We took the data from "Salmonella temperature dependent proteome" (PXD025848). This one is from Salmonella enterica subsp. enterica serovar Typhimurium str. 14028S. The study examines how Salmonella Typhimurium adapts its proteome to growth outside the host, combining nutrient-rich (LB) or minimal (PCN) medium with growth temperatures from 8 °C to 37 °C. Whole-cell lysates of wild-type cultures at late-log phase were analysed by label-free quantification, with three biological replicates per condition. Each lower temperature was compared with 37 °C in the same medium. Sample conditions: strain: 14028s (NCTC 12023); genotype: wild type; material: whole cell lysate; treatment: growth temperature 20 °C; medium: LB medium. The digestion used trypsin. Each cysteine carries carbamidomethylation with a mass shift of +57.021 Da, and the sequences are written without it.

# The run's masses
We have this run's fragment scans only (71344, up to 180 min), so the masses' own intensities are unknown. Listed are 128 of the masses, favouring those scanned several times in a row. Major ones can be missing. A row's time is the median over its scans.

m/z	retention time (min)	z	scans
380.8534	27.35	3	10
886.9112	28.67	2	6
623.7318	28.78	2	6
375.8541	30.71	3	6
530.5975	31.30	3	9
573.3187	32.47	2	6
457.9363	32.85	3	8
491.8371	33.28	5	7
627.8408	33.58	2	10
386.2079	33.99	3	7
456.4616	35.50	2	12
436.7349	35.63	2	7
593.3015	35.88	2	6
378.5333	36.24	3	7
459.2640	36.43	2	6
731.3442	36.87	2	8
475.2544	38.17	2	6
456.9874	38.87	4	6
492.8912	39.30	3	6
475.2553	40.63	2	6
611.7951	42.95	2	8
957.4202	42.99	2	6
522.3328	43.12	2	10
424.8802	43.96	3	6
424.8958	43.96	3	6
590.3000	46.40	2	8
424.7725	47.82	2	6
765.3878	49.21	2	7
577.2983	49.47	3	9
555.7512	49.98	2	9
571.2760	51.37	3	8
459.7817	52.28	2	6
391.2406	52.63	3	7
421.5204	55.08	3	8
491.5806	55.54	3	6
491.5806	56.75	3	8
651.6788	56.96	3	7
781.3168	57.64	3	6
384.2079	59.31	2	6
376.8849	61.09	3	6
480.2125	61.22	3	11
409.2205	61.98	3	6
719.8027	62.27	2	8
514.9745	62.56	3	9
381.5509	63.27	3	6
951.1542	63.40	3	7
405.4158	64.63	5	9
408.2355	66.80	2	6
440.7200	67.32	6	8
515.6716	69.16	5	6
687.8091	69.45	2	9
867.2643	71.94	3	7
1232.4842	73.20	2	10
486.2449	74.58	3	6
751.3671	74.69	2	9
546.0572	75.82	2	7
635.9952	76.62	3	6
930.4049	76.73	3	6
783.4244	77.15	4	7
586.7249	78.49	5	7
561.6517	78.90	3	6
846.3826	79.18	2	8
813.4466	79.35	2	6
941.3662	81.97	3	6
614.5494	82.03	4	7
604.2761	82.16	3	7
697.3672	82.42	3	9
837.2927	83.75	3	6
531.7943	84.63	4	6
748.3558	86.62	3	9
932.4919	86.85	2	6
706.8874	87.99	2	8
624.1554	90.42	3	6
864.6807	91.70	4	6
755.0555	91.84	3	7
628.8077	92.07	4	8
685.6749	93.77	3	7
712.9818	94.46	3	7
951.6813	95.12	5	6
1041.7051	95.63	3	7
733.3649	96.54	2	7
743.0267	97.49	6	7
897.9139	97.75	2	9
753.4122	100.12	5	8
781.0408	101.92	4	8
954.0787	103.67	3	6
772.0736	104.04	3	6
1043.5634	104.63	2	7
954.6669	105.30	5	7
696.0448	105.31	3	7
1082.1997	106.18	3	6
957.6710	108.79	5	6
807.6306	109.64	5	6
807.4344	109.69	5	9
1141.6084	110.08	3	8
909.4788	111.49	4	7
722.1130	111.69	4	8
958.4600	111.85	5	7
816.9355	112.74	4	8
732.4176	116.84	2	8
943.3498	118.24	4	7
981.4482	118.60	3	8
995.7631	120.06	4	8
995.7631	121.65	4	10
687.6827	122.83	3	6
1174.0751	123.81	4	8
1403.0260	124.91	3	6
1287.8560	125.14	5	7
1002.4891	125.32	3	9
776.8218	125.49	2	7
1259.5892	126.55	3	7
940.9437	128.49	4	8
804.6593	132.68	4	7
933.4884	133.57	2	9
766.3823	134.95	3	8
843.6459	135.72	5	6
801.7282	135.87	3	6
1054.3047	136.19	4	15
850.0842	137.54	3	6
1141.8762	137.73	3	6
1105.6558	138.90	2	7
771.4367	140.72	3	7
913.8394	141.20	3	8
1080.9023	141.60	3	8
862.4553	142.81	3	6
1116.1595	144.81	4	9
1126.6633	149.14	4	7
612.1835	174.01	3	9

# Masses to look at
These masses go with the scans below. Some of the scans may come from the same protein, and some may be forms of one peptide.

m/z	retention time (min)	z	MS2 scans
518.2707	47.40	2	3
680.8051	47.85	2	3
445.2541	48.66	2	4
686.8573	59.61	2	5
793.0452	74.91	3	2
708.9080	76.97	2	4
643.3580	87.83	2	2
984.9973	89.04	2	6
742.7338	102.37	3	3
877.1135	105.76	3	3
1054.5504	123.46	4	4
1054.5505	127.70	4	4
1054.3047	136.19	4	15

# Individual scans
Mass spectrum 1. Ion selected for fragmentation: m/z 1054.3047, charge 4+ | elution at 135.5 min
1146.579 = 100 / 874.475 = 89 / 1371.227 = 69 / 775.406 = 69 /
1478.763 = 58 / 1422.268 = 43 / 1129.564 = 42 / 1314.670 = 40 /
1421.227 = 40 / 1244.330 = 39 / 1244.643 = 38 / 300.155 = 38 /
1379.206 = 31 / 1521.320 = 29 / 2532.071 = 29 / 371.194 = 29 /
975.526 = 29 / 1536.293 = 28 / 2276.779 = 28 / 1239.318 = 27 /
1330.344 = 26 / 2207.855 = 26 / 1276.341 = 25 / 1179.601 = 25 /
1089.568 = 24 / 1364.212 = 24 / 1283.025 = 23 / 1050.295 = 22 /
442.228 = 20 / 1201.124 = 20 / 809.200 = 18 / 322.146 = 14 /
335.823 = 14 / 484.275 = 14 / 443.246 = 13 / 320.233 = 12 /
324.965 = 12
Best candidate: IDAALAQVDTLRSDLGAVQNRFNSAITNLGNTVNNLTSAR (possible)
Source protein: Flagellin (fliC, P06179), if the peptide is right
Explained peaks: {"300.155": "b3", "371.194": "b4", "484.275": "b5", "775.406": "y7", "874.475": "y8", "975.526": "y9", "1089.568": "y10", "1129.564": "y11-NH3", "1146.579": "y11", "1244.330": "y35(3+)", "1364.212": "y26-H2O(2+)", "1421.227": "b27(2+)"}

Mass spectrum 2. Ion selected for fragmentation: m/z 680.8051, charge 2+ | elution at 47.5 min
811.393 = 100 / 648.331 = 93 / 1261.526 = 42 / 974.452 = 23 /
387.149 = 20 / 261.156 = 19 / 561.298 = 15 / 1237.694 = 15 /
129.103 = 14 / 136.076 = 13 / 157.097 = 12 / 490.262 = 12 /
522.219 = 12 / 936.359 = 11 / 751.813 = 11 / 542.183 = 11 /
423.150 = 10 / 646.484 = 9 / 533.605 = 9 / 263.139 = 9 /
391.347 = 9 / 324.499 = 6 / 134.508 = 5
Best candidate: VGDDYYSATQNK (confident)
Source protein: Flagellin (fliC, P06179)
Explained peaks: {"129.103": "a2", "136.076": "Imm-Y", "157.097": "b2", "261.156": "y2", "387.149": "b4", "490.262": "y4", "561.298": "y5", "648.331": "y6", "811.393": "y7", "974.452": "y8", "1261.526": "y11"}

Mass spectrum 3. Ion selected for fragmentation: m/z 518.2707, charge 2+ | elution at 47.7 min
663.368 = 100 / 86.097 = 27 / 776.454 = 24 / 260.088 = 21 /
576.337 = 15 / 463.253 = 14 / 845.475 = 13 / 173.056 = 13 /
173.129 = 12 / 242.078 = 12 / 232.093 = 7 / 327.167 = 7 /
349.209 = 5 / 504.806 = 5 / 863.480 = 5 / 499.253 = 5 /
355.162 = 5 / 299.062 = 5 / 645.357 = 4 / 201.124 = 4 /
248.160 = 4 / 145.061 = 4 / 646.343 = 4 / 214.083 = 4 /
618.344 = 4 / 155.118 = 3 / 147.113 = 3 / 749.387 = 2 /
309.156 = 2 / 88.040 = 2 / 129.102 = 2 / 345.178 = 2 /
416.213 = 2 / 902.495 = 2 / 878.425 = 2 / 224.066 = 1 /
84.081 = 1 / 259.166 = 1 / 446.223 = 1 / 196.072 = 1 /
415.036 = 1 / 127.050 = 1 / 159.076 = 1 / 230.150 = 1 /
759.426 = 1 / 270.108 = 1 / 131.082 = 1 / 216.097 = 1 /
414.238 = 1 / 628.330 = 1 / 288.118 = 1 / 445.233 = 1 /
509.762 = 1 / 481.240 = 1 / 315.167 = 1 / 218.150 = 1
Best candidate: DGSISINTTK (confident)
Source protein: Flagellin (fliC, P06179)
Explained peaks: {"84.081": "Imm-K-NH3", "86.097": "Imm-L/I", "88.040": "a1", "129.102": "y1-H2O", "145.061": "a2", "147.113": "y1", "173.056": "b2", "173.129": "internal-SI-CO", "201.124": "internal-SI", "216.097": "internal-NT", "230.150": "y2-H2O", "232.093": "a3", "242.078": "b3-H2O", "248.160": "y2", "260.088": "b3", "315.167": "internal-SIN", "345.178": "internal-GSIS", "349.209": "y3", "355.162": "b4-H2O", "416.213": "internal-SINT", "446.223": "y4-NH3", "463.253": "y4", "509.762": "precursor-NH3(2+)", "576.337": "y5", "645.357": "y6-H2O", "646.343": "y6-NH3", "663.368": "y6", "759.426": "y7-NH3", "776.454": "y7", "845.475": "y8-H2O", "863.480": "y8", "902.495": "y9-H2O"}

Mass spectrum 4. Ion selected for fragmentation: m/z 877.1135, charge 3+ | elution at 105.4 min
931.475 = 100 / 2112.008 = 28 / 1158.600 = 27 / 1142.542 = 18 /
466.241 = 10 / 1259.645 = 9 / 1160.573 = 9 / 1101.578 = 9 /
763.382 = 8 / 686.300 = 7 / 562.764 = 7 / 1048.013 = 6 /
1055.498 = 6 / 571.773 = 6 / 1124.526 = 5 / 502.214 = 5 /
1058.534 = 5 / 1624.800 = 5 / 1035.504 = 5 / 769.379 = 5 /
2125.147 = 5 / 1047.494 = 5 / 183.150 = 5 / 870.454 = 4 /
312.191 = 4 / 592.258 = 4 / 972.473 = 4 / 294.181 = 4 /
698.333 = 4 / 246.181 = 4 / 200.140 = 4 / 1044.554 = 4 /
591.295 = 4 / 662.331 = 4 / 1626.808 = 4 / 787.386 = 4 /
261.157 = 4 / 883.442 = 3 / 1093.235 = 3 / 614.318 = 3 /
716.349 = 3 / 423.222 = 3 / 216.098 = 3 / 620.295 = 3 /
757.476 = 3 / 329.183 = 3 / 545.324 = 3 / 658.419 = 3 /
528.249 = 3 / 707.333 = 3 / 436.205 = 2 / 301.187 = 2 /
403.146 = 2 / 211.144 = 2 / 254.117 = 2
Best candidate: TN[Deamidated]GEVTLAGGATSPLTGGLPATATEDVK (likely)
Source protein: Flagellin (fliC, P06179), if the peptide is right
Explained peaks: {"183.150": "internal-PL-CO", "211.144": "internal-PL", "216.098": "internal-TGG", "246.181": "y2", "294.181": "internal-PLT-H2O", "312.191": "internal-PLT", "329.183": "internal-LTGG", "403.146": "b4", "466.241": "y9(2+)", "502.214": "b5", "591.295": "y5", "662.331": "y6", "698.333": "b7-H2O", "716.349": "b7", "763.382": "y7", "769.379": "b8-H2O", "787.386": "b8", "931.475": "y9", "972.473": "b11", "1044.554": "y10", "1055.498": "b12-H2O", "1101.578": "y11", "1142.542": "b13-H2O", "1158.600": "y12", "1259.645": "y13"}

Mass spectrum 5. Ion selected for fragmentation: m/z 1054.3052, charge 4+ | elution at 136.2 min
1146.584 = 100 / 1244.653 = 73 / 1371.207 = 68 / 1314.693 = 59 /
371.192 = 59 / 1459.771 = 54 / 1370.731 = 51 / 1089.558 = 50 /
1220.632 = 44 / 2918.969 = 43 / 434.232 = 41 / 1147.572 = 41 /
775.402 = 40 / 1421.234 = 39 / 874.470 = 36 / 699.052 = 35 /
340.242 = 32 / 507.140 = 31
Best candidate: IDAALAQVDTLRSDLGAVQNRFNSAITNLGNTVNNLTSAR (possible)
Source protein: Flagellin (fliC, P06179), if the peptide is right
Explained peaks: {"371.192": "b4", "434.232": "y4", "775.402": "y7", "874.470": "y8", "1089.558": "y10", "1146.584": "y11", "1220.632": "y34(3+)", "1370.731": "b26(2+)", "1421.234": "b27(2+)"}

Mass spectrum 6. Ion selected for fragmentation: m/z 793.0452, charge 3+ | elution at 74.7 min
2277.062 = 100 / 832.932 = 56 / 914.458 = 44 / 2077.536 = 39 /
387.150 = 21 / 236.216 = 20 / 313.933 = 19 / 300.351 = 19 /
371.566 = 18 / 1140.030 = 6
Best candidate: VGDDYYSATQNKDGSISINTTK (possible)
Source protein: Flagellin (fliC, P06179), if the peptide is right
Explained peaks: {"387.150": "b4", "832.932": "y16(2+)", "914.458": "y17(2+)"}

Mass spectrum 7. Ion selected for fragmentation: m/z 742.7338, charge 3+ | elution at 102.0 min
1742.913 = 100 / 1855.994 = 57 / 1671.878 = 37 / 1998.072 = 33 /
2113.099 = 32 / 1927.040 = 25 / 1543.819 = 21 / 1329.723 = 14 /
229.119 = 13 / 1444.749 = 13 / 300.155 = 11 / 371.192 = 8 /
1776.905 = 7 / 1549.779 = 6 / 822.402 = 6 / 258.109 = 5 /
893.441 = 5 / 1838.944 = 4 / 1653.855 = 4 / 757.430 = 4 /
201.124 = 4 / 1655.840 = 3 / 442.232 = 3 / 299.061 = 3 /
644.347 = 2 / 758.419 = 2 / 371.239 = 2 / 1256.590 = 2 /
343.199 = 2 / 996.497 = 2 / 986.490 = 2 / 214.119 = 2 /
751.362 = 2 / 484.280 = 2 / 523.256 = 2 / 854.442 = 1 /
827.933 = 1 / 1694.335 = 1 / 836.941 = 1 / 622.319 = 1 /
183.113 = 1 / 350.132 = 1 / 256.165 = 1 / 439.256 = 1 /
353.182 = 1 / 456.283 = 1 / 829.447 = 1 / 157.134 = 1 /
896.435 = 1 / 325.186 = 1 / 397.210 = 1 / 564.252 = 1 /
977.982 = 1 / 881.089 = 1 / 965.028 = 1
Best candidate: IDAALAQVDTLRSDLGAVQNR (confident)
Source protein: Flagellin (fliC, P06179)
Explained peaks: {"201.124": "a2", "229.119": "b2", "256.165": "internal-AAL", "258.109": "internal-DAA", "300.155": "b3", "343.199": "a4", "353.182": "b4-H2O", "371.192": "b4", "371.239": "internal-TLR", "456.283": "a5", "484.280": "b5", "644.347": "y6", "757.430": "y7", "827.933": "y15-NH3(2+)", "854.442": "y8-H2O", "1329.723": "y12", "1444.749": "y13", "1543.819": "y14", "1653.855": "y15-H2O", "1671.878": "y15", "1742.913": "y16", "1855.994": "y17", "1927.040": "y18", "1998.072": "y19", "2113.099": "y20"}
Probably co-isolated: VETDFAAEVAAM[Oxidation]SK (2+, m/z 742.85): y5 523.256, y6 622.319, y7 751.362, y8 822.402, y9 893.441, y12 1256.590

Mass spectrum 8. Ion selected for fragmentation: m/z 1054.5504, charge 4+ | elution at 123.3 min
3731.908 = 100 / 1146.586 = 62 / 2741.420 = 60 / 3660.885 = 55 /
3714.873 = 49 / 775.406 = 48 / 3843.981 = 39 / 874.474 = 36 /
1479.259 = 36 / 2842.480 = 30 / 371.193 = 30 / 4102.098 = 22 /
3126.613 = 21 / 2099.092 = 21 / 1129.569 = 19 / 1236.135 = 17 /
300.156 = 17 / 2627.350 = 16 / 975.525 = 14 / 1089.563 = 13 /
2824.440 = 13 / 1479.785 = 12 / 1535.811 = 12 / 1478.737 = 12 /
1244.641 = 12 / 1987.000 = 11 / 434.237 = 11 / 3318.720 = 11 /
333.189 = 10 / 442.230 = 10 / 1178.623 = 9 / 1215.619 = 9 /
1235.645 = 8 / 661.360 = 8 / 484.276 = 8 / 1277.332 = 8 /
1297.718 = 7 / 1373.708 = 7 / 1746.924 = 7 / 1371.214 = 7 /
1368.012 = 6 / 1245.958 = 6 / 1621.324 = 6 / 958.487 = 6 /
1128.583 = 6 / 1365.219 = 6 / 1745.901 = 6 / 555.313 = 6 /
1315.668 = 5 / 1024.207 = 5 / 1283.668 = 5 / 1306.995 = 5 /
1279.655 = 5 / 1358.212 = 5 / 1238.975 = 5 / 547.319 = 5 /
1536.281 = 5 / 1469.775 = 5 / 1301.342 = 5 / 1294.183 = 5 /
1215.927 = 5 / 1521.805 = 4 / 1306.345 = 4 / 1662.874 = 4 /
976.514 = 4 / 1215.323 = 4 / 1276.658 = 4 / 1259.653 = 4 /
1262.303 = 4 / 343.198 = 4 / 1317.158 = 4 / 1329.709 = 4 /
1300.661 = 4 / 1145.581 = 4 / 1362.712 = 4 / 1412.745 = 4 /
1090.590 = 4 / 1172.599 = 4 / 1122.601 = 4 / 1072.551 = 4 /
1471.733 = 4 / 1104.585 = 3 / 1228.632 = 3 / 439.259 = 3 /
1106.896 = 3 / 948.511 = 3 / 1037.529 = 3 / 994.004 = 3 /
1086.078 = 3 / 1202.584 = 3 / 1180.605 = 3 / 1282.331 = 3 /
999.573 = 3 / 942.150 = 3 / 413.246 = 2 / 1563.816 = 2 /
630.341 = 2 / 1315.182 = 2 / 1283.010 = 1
Best candidate: IDAALAQVDTLRSDLGAVQNRFN[Deamidated]SAITNLGNTVNNLTSAR (possible); else IDAALAQVDTLRSDLGAVQN[Deamidated]RFNSAITNLGNTVNNLTSAR (possible); else IDAALAQVDTLRSDLGAVQ[Deamidated]NRFNSAITNLGNTVNNLTSAR (unlikely)
The fragments leave the site open.
Source protein: Flagellin (fliC, P06179)
Explained peaks for the first candidate: {"300.156": "b3", "333.189": "y3", "343.198": "a4", "371.193": "b4", "434.237": "y4", "484.276": "b5", "547.319": "y5", "555.313": "b6", "630.341": "y12(2+)", "661.360": "y6", "775.406": "y7", "874.474": "y8", "958.487": "y9-NH3", "975.525": "y9", "1072.551": "y10-NH3", "1089.563": "y10", "1104.585": "b21(2+)", "1106.896": "y31(3+)", "1128.583": "y11-H2O", "1129.569": "y11-NH3", "1146.586": "y11", "1235.645": "b23(2+)", "1244.641": "y35(3+)", "1259.653": "y12", "1279.655": "y24-H2O(2+)", "1282.331": "y36(3+)", "1317.158": "y25(2+)", "1329.709": "y38(3+)", "1362.712": "b26-NH3(2+)", "1365.219": "y26-NH3(2+)", "1371.214": "b26(2+)", "1373.708": "y13", "1412.745": "b27-H2O(2+)", "1469.775": "b14", "1563.816": "b30(2+)", "1745.901": "y17", "2741.420": "b26", "2824.440": "b27-H2O", "2842.480": "b27", "3126.613": "b30", "3318.720": "y31", "3660.885": "y34", "3714.873": "y35-NH3", "3731.908": "y35", "4102.098": "y39"}

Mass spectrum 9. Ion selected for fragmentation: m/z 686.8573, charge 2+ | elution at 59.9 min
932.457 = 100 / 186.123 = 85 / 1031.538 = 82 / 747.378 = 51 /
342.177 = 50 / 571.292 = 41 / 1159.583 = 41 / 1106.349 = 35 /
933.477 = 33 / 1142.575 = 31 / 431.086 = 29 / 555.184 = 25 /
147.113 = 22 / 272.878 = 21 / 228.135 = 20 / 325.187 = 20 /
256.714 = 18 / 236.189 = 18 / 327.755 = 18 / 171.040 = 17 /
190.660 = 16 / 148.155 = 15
Best candidate: NVQVANADLTEAK (probable)
Source protein: Flagellin (fliC, P06179)
Explained peaks: {"147.113": "y1", "186.123": "a2", "228.135": "internal-VQ", "342.177": "b3", "571.292": "y11-H2O(2+)", "747.378": "y7", "932.457": "y9", "1031.538": "y10", "1142.575": "y11-NH3", "1159.583": "y11"}

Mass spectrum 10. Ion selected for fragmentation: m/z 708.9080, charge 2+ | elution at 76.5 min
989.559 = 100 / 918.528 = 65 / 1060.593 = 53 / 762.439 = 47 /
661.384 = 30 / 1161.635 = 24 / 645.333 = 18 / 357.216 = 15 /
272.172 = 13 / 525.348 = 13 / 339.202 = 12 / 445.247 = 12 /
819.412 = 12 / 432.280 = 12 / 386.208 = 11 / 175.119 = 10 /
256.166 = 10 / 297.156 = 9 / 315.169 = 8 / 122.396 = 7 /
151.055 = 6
Best candidate: AALTAAGVTGTASVVK (probable)
Source protein: Flagellin (fliC, P06179)
Explained peaks: {"256.166": "b3", "339.202": "b4-H2O", "357.216": "b4", "432.280": "y4", "661.384": "y7", "762.439": "y8", "918.528": "y10", "989.559": "y11", "1060.593": "y12", "1161.635": "y13"}

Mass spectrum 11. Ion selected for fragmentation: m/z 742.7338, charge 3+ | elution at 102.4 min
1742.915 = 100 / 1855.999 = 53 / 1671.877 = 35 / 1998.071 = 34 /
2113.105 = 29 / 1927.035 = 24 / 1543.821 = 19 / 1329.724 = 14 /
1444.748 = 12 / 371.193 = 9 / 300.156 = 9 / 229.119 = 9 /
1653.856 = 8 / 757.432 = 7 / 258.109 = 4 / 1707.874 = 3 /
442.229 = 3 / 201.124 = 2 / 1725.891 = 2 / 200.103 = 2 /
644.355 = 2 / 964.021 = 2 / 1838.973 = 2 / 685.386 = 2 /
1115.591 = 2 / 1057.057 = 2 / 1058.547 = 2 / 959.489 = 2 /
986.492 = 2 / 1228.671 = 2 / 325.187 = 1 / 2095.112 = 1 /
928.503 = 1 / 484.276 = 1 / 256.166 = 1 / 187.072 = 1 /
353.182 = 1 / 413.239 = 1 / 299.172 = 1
Same precursor as scan 7 and at about the same time. Recurring here: scan 7's y13, y14, y15, y16, y17, y18, y19 and y20.
Best candidate: IDAALAQVDTLRSDLGAVQNR (confident)
Source protein: Flagellin (fliC, P06179)
Explained peaks: {"187.072": "internal-DA", "200.103": "internal-AQ", "201.124": "a2", "229.119": "b2", "256.166": "internal-AAL", "258.109": "internal-DAA", "299.172": "internal-AQV", "300.156": "b3", "353.182": "b4-H2O", "371.193": "b4", "484.276": "b5", "757.432": "y7", "928.503": "y17(2+)", "959.489": "y9", "964.021": "y18(2+)", "1057.057": "y20(2+)", "1115.591": "y10", "1228.671": "y11", "1329.724": "y12", "1444.748": "y13", "1543.821": "y14", "1653.856": "y15-H2O", "1671.877": "y15", "1725.891": "y16-NH3", "1742.915": "y16", "1838.973": "y17-NH3", "1855.999": "y17", "1927.035": "y18", "1998.071": "y19", "2113.105": "y20"}

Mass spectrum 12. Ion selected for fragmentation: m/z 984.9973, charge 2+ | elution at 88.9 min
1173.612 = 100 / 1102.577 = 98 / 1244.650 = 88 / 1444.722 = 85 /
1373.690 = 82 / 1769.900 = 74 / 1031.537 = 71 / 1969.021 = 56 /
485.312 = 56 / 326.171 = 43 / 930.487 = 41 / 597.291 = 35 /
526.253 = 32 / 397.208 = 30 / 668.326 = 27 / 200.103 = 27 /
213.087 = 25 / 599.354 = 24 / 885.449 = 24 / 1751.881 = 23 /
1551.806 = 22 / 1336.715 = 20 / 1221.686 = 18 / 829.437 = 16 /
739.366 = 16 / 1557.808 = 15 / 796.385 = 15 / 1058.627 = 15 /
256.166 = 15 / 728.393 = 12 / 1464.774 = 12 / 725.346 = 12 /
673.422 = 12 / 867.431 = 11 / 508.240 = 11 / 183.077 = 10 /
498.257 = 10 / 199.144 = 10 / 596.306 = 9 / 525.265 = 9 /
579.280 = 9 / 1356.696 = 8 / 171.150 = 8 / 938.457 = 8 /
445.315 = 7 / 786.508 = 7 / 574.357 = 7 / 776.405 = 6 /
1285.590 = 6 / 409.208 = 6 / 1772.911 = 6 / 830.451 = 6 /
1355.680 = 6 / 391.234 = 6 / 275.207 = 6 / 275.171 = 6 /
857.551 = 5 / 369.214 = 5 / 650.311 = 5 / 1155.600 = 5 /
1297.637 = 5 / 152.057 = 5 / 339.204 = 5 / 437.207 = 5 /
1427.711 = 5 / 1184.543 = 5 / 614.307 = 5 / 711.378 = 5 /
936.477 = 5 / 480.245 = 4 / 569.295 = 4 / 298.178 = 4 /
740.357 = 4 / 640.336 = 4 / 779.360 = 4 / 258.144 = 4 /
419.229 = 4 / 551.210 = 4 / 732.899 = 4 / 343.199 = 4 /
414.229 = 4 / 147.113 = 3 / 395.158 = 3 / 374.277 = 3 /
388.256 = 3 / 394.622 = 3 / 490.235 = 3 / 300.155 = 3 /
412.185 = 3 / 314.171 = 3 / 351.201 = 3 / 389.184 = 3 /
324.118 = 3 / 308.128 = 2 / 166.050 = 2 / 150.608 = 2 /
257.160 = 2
Best candidate: AQPDLAEAAATTTENPLQK (confident)
Source protein: Flagellin (fliC, P06179)
Explained peaks: {"147.113": "y1", "183.077": "b2-NH3", "200.103": "b2", "213.087": "internal-PD", "257.160": "y2-H2O", "258.144": "y2-NH3", "275.171": "y2", "300.155": "internal-DLA", "314.171": "internal-LAE", "326.171": "internal-PDL", "339.204": "internal-PLQ", "388.256": "y3", "395.158": "b4-NH3", "397.208": "internal-PDLA", "412.185": "b4", "485.312": "y4", "508.240": "b5-NH3", "525.265": "b5", "526.253": "internal-PDLAE", "579.280": "b6-NH3", "596.306": "b6", "597.291": "internal-PDLAEA", "599.354": "y5", "614.307": "y12-NH3(2+)", "725.346": "b7", "728.393": "y6", "779.360": "b8-NH3", "796.385": "b8", "829.437": "y7", "867.431": "b9", "885.449": "y17(2+)", "930.487": "y8", "938.457": "b10", "1031.537": "y9", "1102.577": "y10", "1155.600": "y11-H2O", "1173.612": "y11", "1244.650": "y12", "1355.680": "y13-H2O", "1373.690": "y13", "1427.711": "y14-NH3", "1444.722": "y14", "1557.808": "y15", "1751.881": "y17-H2O", "1769.900": "y17"}

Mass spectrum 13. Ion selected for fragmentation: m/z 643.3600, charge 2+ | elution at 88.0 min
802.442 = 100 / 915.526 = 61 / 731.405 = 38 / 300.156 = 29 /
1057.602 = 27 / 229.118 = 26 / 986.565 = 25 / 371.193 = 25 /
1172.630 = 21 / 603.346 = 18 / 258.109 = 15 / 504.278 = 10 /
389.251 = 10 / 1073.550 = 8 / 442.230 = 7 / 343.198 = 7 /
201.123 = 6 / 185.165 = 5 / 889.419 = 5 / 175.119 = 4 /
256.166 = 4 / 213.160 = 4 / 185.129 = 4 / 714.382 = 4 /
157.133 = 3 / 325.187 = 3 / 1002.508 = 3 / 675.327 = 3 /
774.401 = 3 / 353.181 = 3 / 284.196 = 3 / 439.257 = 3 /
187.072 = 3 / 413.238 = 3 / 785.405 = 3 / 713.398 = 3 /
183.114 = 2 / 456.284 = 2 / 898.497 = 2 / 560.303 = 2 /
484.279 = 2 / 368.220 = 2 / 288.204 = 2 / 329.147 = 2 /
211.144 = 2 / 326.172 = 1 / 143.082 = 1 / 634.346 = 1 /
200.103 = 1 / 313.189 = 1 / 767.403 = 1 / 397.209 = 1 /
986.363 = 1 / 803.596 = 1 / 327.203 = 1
Relative to scan 7, the neutral mass is about 940.47 Da lighter. Recurring here: that scan's b2, b3, b4 and b5. Moved by the same mass: scan 7's y12 to 389.251 (y3 here), y13 to 504.278 (y4 here), y14 to 603.346 (y5 here), y15 to 731.405 (y6 here), y16 to 802.442 (y7 here).
Best candidate: IDAALAQVDTLR (confident)
Source protein: Flagellin (fliC, P06179)
Explained peaks: {"143.082": "internal-AA", "157.133": "internal-AL-CO", "175.119": "y1", "185.129": "internal-AL", "187.072": "internal-DA", "200.103": "internal-AQ", "201.123": "a2", "229.118": "b2", "256.166": "internal-AAL", "258.109": "internal-DAA", "288.204": "y2", "300.156": "b3", "313.189": "internal-LAQ", "327.203": "internal-AALA", "343.198": "a4", "353.181": "b4-H2O", "371.193": "b4", "389.251": "y3", "456.284": "a5", "484.279": "b5", "504.278": "y4", "603.346": "y5", "713.398": "y6-H2O", "714.382": "y6-NH3", "731.405": "y6", "802.442": "y7", "898.497": "y8-NH3", "915.526": "y8", "986.565": "y9", "1057.602": "y10", "1172.630": "y11"}

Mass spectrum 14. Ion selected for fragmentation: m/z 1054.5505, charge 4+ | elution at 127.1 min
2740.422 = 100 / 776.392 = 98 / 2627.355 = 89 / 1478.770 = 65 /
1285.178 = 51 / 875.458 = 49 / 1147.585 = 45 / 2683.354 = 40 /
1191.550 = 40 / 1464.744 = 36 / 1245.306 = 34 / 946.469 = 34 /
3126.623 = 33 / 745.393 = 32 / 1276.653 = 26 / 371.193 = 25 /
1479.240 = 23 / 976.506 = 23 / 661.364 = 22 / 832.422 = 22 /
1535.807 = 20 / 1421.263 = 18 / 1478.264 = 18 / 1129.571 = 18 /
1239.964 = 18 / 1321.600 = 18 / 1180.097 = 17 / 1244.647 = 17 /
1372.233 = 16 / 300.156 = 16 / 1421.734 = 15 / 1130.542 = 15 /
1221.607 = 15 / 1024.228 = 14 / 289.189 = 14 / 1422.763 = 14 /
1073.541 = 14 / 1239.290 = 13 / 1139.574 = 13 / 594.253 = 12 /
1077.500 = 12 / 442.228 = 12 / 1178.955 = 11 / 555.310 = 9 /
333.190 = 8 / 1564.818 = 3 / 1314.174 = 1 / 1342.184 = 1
Best candidate: IDAALAQVDTLRSDLGAVQNRFNSAITNLGNTVN[Deamidated]NLTSAR (probable)
Source protein: Flagellin (fliC, P06179)
Explained peaks: {"300.156": "b3", "333.190": "y3", "371.193": "b4", "442.228": "internal-VN[Deamidated]NL", "555.310": "b6", "661.364": "y6", "776.392": "y7", "875.458": "y8", "976.506": "y9", "1073.541": "y10-NH3", "1129.571": "y11-H2O", "1130.542": "y11-NH3", "1139.574": "y21(2+)", "1147.585": "y11", "1244.647": "y35(3+)", "1314.174": "b25(2+)", "1421.263": "b27(2+)", "1478.264": "b28(2+)", "1564.818": "b15-H2O", "2627.355": "b25", "2740.422": "b26"}

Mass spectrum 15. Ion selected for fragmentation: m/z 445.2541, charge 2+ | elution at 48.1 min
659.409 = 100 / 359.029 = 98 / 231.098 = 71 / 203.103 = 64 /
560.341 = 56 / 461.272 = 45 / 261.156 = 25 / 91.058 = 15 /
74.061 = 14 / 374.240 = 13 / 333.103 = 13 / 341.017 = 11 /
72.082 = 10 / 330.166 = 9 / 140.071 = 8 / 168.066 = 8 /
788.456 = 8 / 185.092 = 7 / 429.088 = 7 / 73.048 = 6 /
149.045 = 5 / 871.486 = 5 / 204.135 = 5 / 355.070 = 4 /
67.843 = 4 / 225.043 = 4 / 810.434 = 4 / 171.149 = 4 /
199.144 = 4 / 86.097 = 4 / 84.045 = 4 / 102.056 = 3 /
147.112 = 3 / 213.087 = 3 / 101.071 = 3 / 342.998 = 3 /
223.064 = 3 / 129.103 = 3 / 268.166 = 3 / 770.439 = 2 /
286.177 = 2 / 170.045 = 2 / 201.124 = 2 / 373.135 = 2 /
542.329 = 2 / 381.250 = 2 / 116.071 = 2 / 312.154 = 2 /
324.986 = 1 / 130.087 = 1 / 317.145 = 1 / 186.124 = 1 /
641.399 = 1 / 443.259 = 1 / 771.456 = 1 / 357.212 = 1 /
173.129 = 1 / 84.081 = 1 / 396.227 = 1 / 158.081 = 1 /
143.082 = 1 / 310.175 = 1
Best candidate: TEVVSIGGK (confident)
Source protein: Flagellin (fliC, P06179)
Explained peaks: {"72.082": "Imm-V", "74.061": "a1", "84.045": "Imm-E-H2O", "84.081": "Imm-K-NH3", "86.097": "Imm-L/I", "102.056": "Imm-E", "129.103": "y1-H2O", "130.087": "y1-NH3", "147.112": "y1", "171.149": "internal-VV-CO", "173.129": "internal-SI-CO", "186.124": "y2-H2O", "199.144": "internal-VV", "201.124": "internal-SI", "203.103": "a2", "204.135": "y2", "213.087": "b2-H2O", "231.098": "b2", "261.156": "y3", "268.166": "internal-VVS-H2O", "286.177": "internal-VVS", "312.154": "b3-H2O", "330.166": "b3", "357.212": "y4-NH3", "374.240": "y4", "443.259": "y5-H2O", "461.272": "y5", "542.329": "y6-H2O", "560.341": "y6", "641.399": "y7-H2O", "659.409": "y7", "770.439": "y8-H2O", "788.456": "y8"}

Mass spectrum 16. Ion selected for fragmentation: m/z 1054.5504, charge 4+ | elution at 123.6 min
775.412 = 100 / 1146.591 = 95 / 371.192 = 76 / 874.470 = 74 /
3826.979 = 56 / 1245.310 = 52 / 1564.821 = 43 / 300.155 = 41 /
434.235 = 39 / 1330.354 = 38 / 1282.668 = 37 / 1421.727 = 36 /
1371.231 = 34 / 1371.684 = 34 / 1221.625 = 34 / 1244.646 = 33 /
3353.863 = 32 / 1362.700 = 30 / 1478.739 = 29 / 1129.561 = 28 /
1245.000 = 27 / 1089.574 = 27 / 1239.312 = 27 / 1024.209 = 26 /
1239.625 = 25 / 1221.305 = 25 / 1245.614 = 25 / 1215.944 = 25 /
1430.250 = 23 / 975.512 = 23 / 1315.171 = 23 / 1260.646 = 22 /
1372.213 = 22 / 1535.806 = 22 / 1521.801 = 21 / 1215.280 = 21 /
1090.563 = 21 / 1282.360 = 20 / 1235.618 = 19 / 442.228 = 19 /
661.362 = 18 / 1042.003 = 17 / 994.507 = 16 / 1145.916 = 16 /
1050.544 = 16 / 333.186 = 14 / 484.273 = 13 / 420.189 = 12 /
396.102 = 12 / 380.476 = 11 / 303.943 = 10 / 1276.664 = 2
Best candidate: IDAALAQVDTLRSDLGAVQNRFN[Deamidated]SAITNLGNTVNNLTSAR (unlikely); else IDAALAQVDTLRSDLGAVQN[Deamidated]RFNSAITNLGNTVNNLTSAR (unlikely); else IDAALAQ[Deamidated]VDTLRSDLGAVQNRFNSAITNLGNTVNNLTSAR (unlikely); else IDAALAQVDTLRSDLGAVQ[Deamidated]NRFNSAITNLGNTVNNLTSAR (unlikely)
The fragments leave the site open.
Source protein: Flagellin (fliC, P06179)
Explained peaks for the first candidate: {"300.155": "b3", "333.186": "y3", "371.192": "b4", "434.235": "y4", "484.273": "b5", "661.362": "y6", "775.412": "y7", "874.470": "y8", "975.512": "y9", "1089.574": "y10", "1129.561": "y11-NH3", "1146.591": "y11", "1235.618": "b23(2+)", "1244.646": "y35(3+)", "1282.360": "y36(3+)", "1362.700": "b26-NH3(2+)", "1371.231": "b26(2+)", "1421.727": "b27(2+)", "1478.739": "b28(2+)", "1564.821": "b15-H2O", "3826.979": "y36-H2O"}

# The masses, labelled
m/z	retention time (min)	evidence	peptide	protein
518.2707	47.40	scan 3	DGSISINTTK	fliC
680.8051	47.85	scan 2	VGDDYYSATQNK	fliC
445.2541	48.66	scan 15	TEVVSIGGK	fliC
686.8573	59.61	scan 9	NVQVANADLTEAK	fliC
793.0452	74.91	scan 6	VGDDYYSATQNKDGSISINTTK (uncertain)	fliC, if the peptide is right
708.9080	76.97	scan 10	AALTAAGVTGTASVVK	fliC
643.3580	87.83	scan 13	IDAALAQVDTLR	fliC
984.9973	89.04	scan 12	AQPDLAEAAATTTENPLQK	fliC
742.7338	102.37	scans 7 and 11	IDAALAQVDTLRSDLGAVQNR	fliC
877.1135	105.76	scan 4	TN[Deamidated]GEVTLAGGATSPLTGGLPATATEDVK (uncertain)	fliC, if the peptide is right
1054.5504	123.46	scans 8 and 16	IDAALAQVDTLRSDLGAVQNRFN[Deamidated]SAITNLGNTVNNLTSAR (site uncertain)	fliC
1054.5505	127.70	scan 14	IDAALAQVDTLRSDLGAVQNRFNSAITNLGNTVN[Deamidated]NLTSAR	fliC
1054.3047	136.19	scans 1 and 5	IDAALAQVDTLRSDLGAVQNRFNSAITNLGNTVNNLTSAR (uncertain)	fliC, if the peptide is right

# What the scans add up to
- Scans 2, 3, 7, 8, 9, 10, 11, 12, 13, 14, 15 and 16: 9 peptides of Flagellin (fliC, P06179). These scans cover residues 281-309, 328-349, 371-379 and 393-451 of its 495 residues. Scans 1, 4, 5 and 6 may belong here too.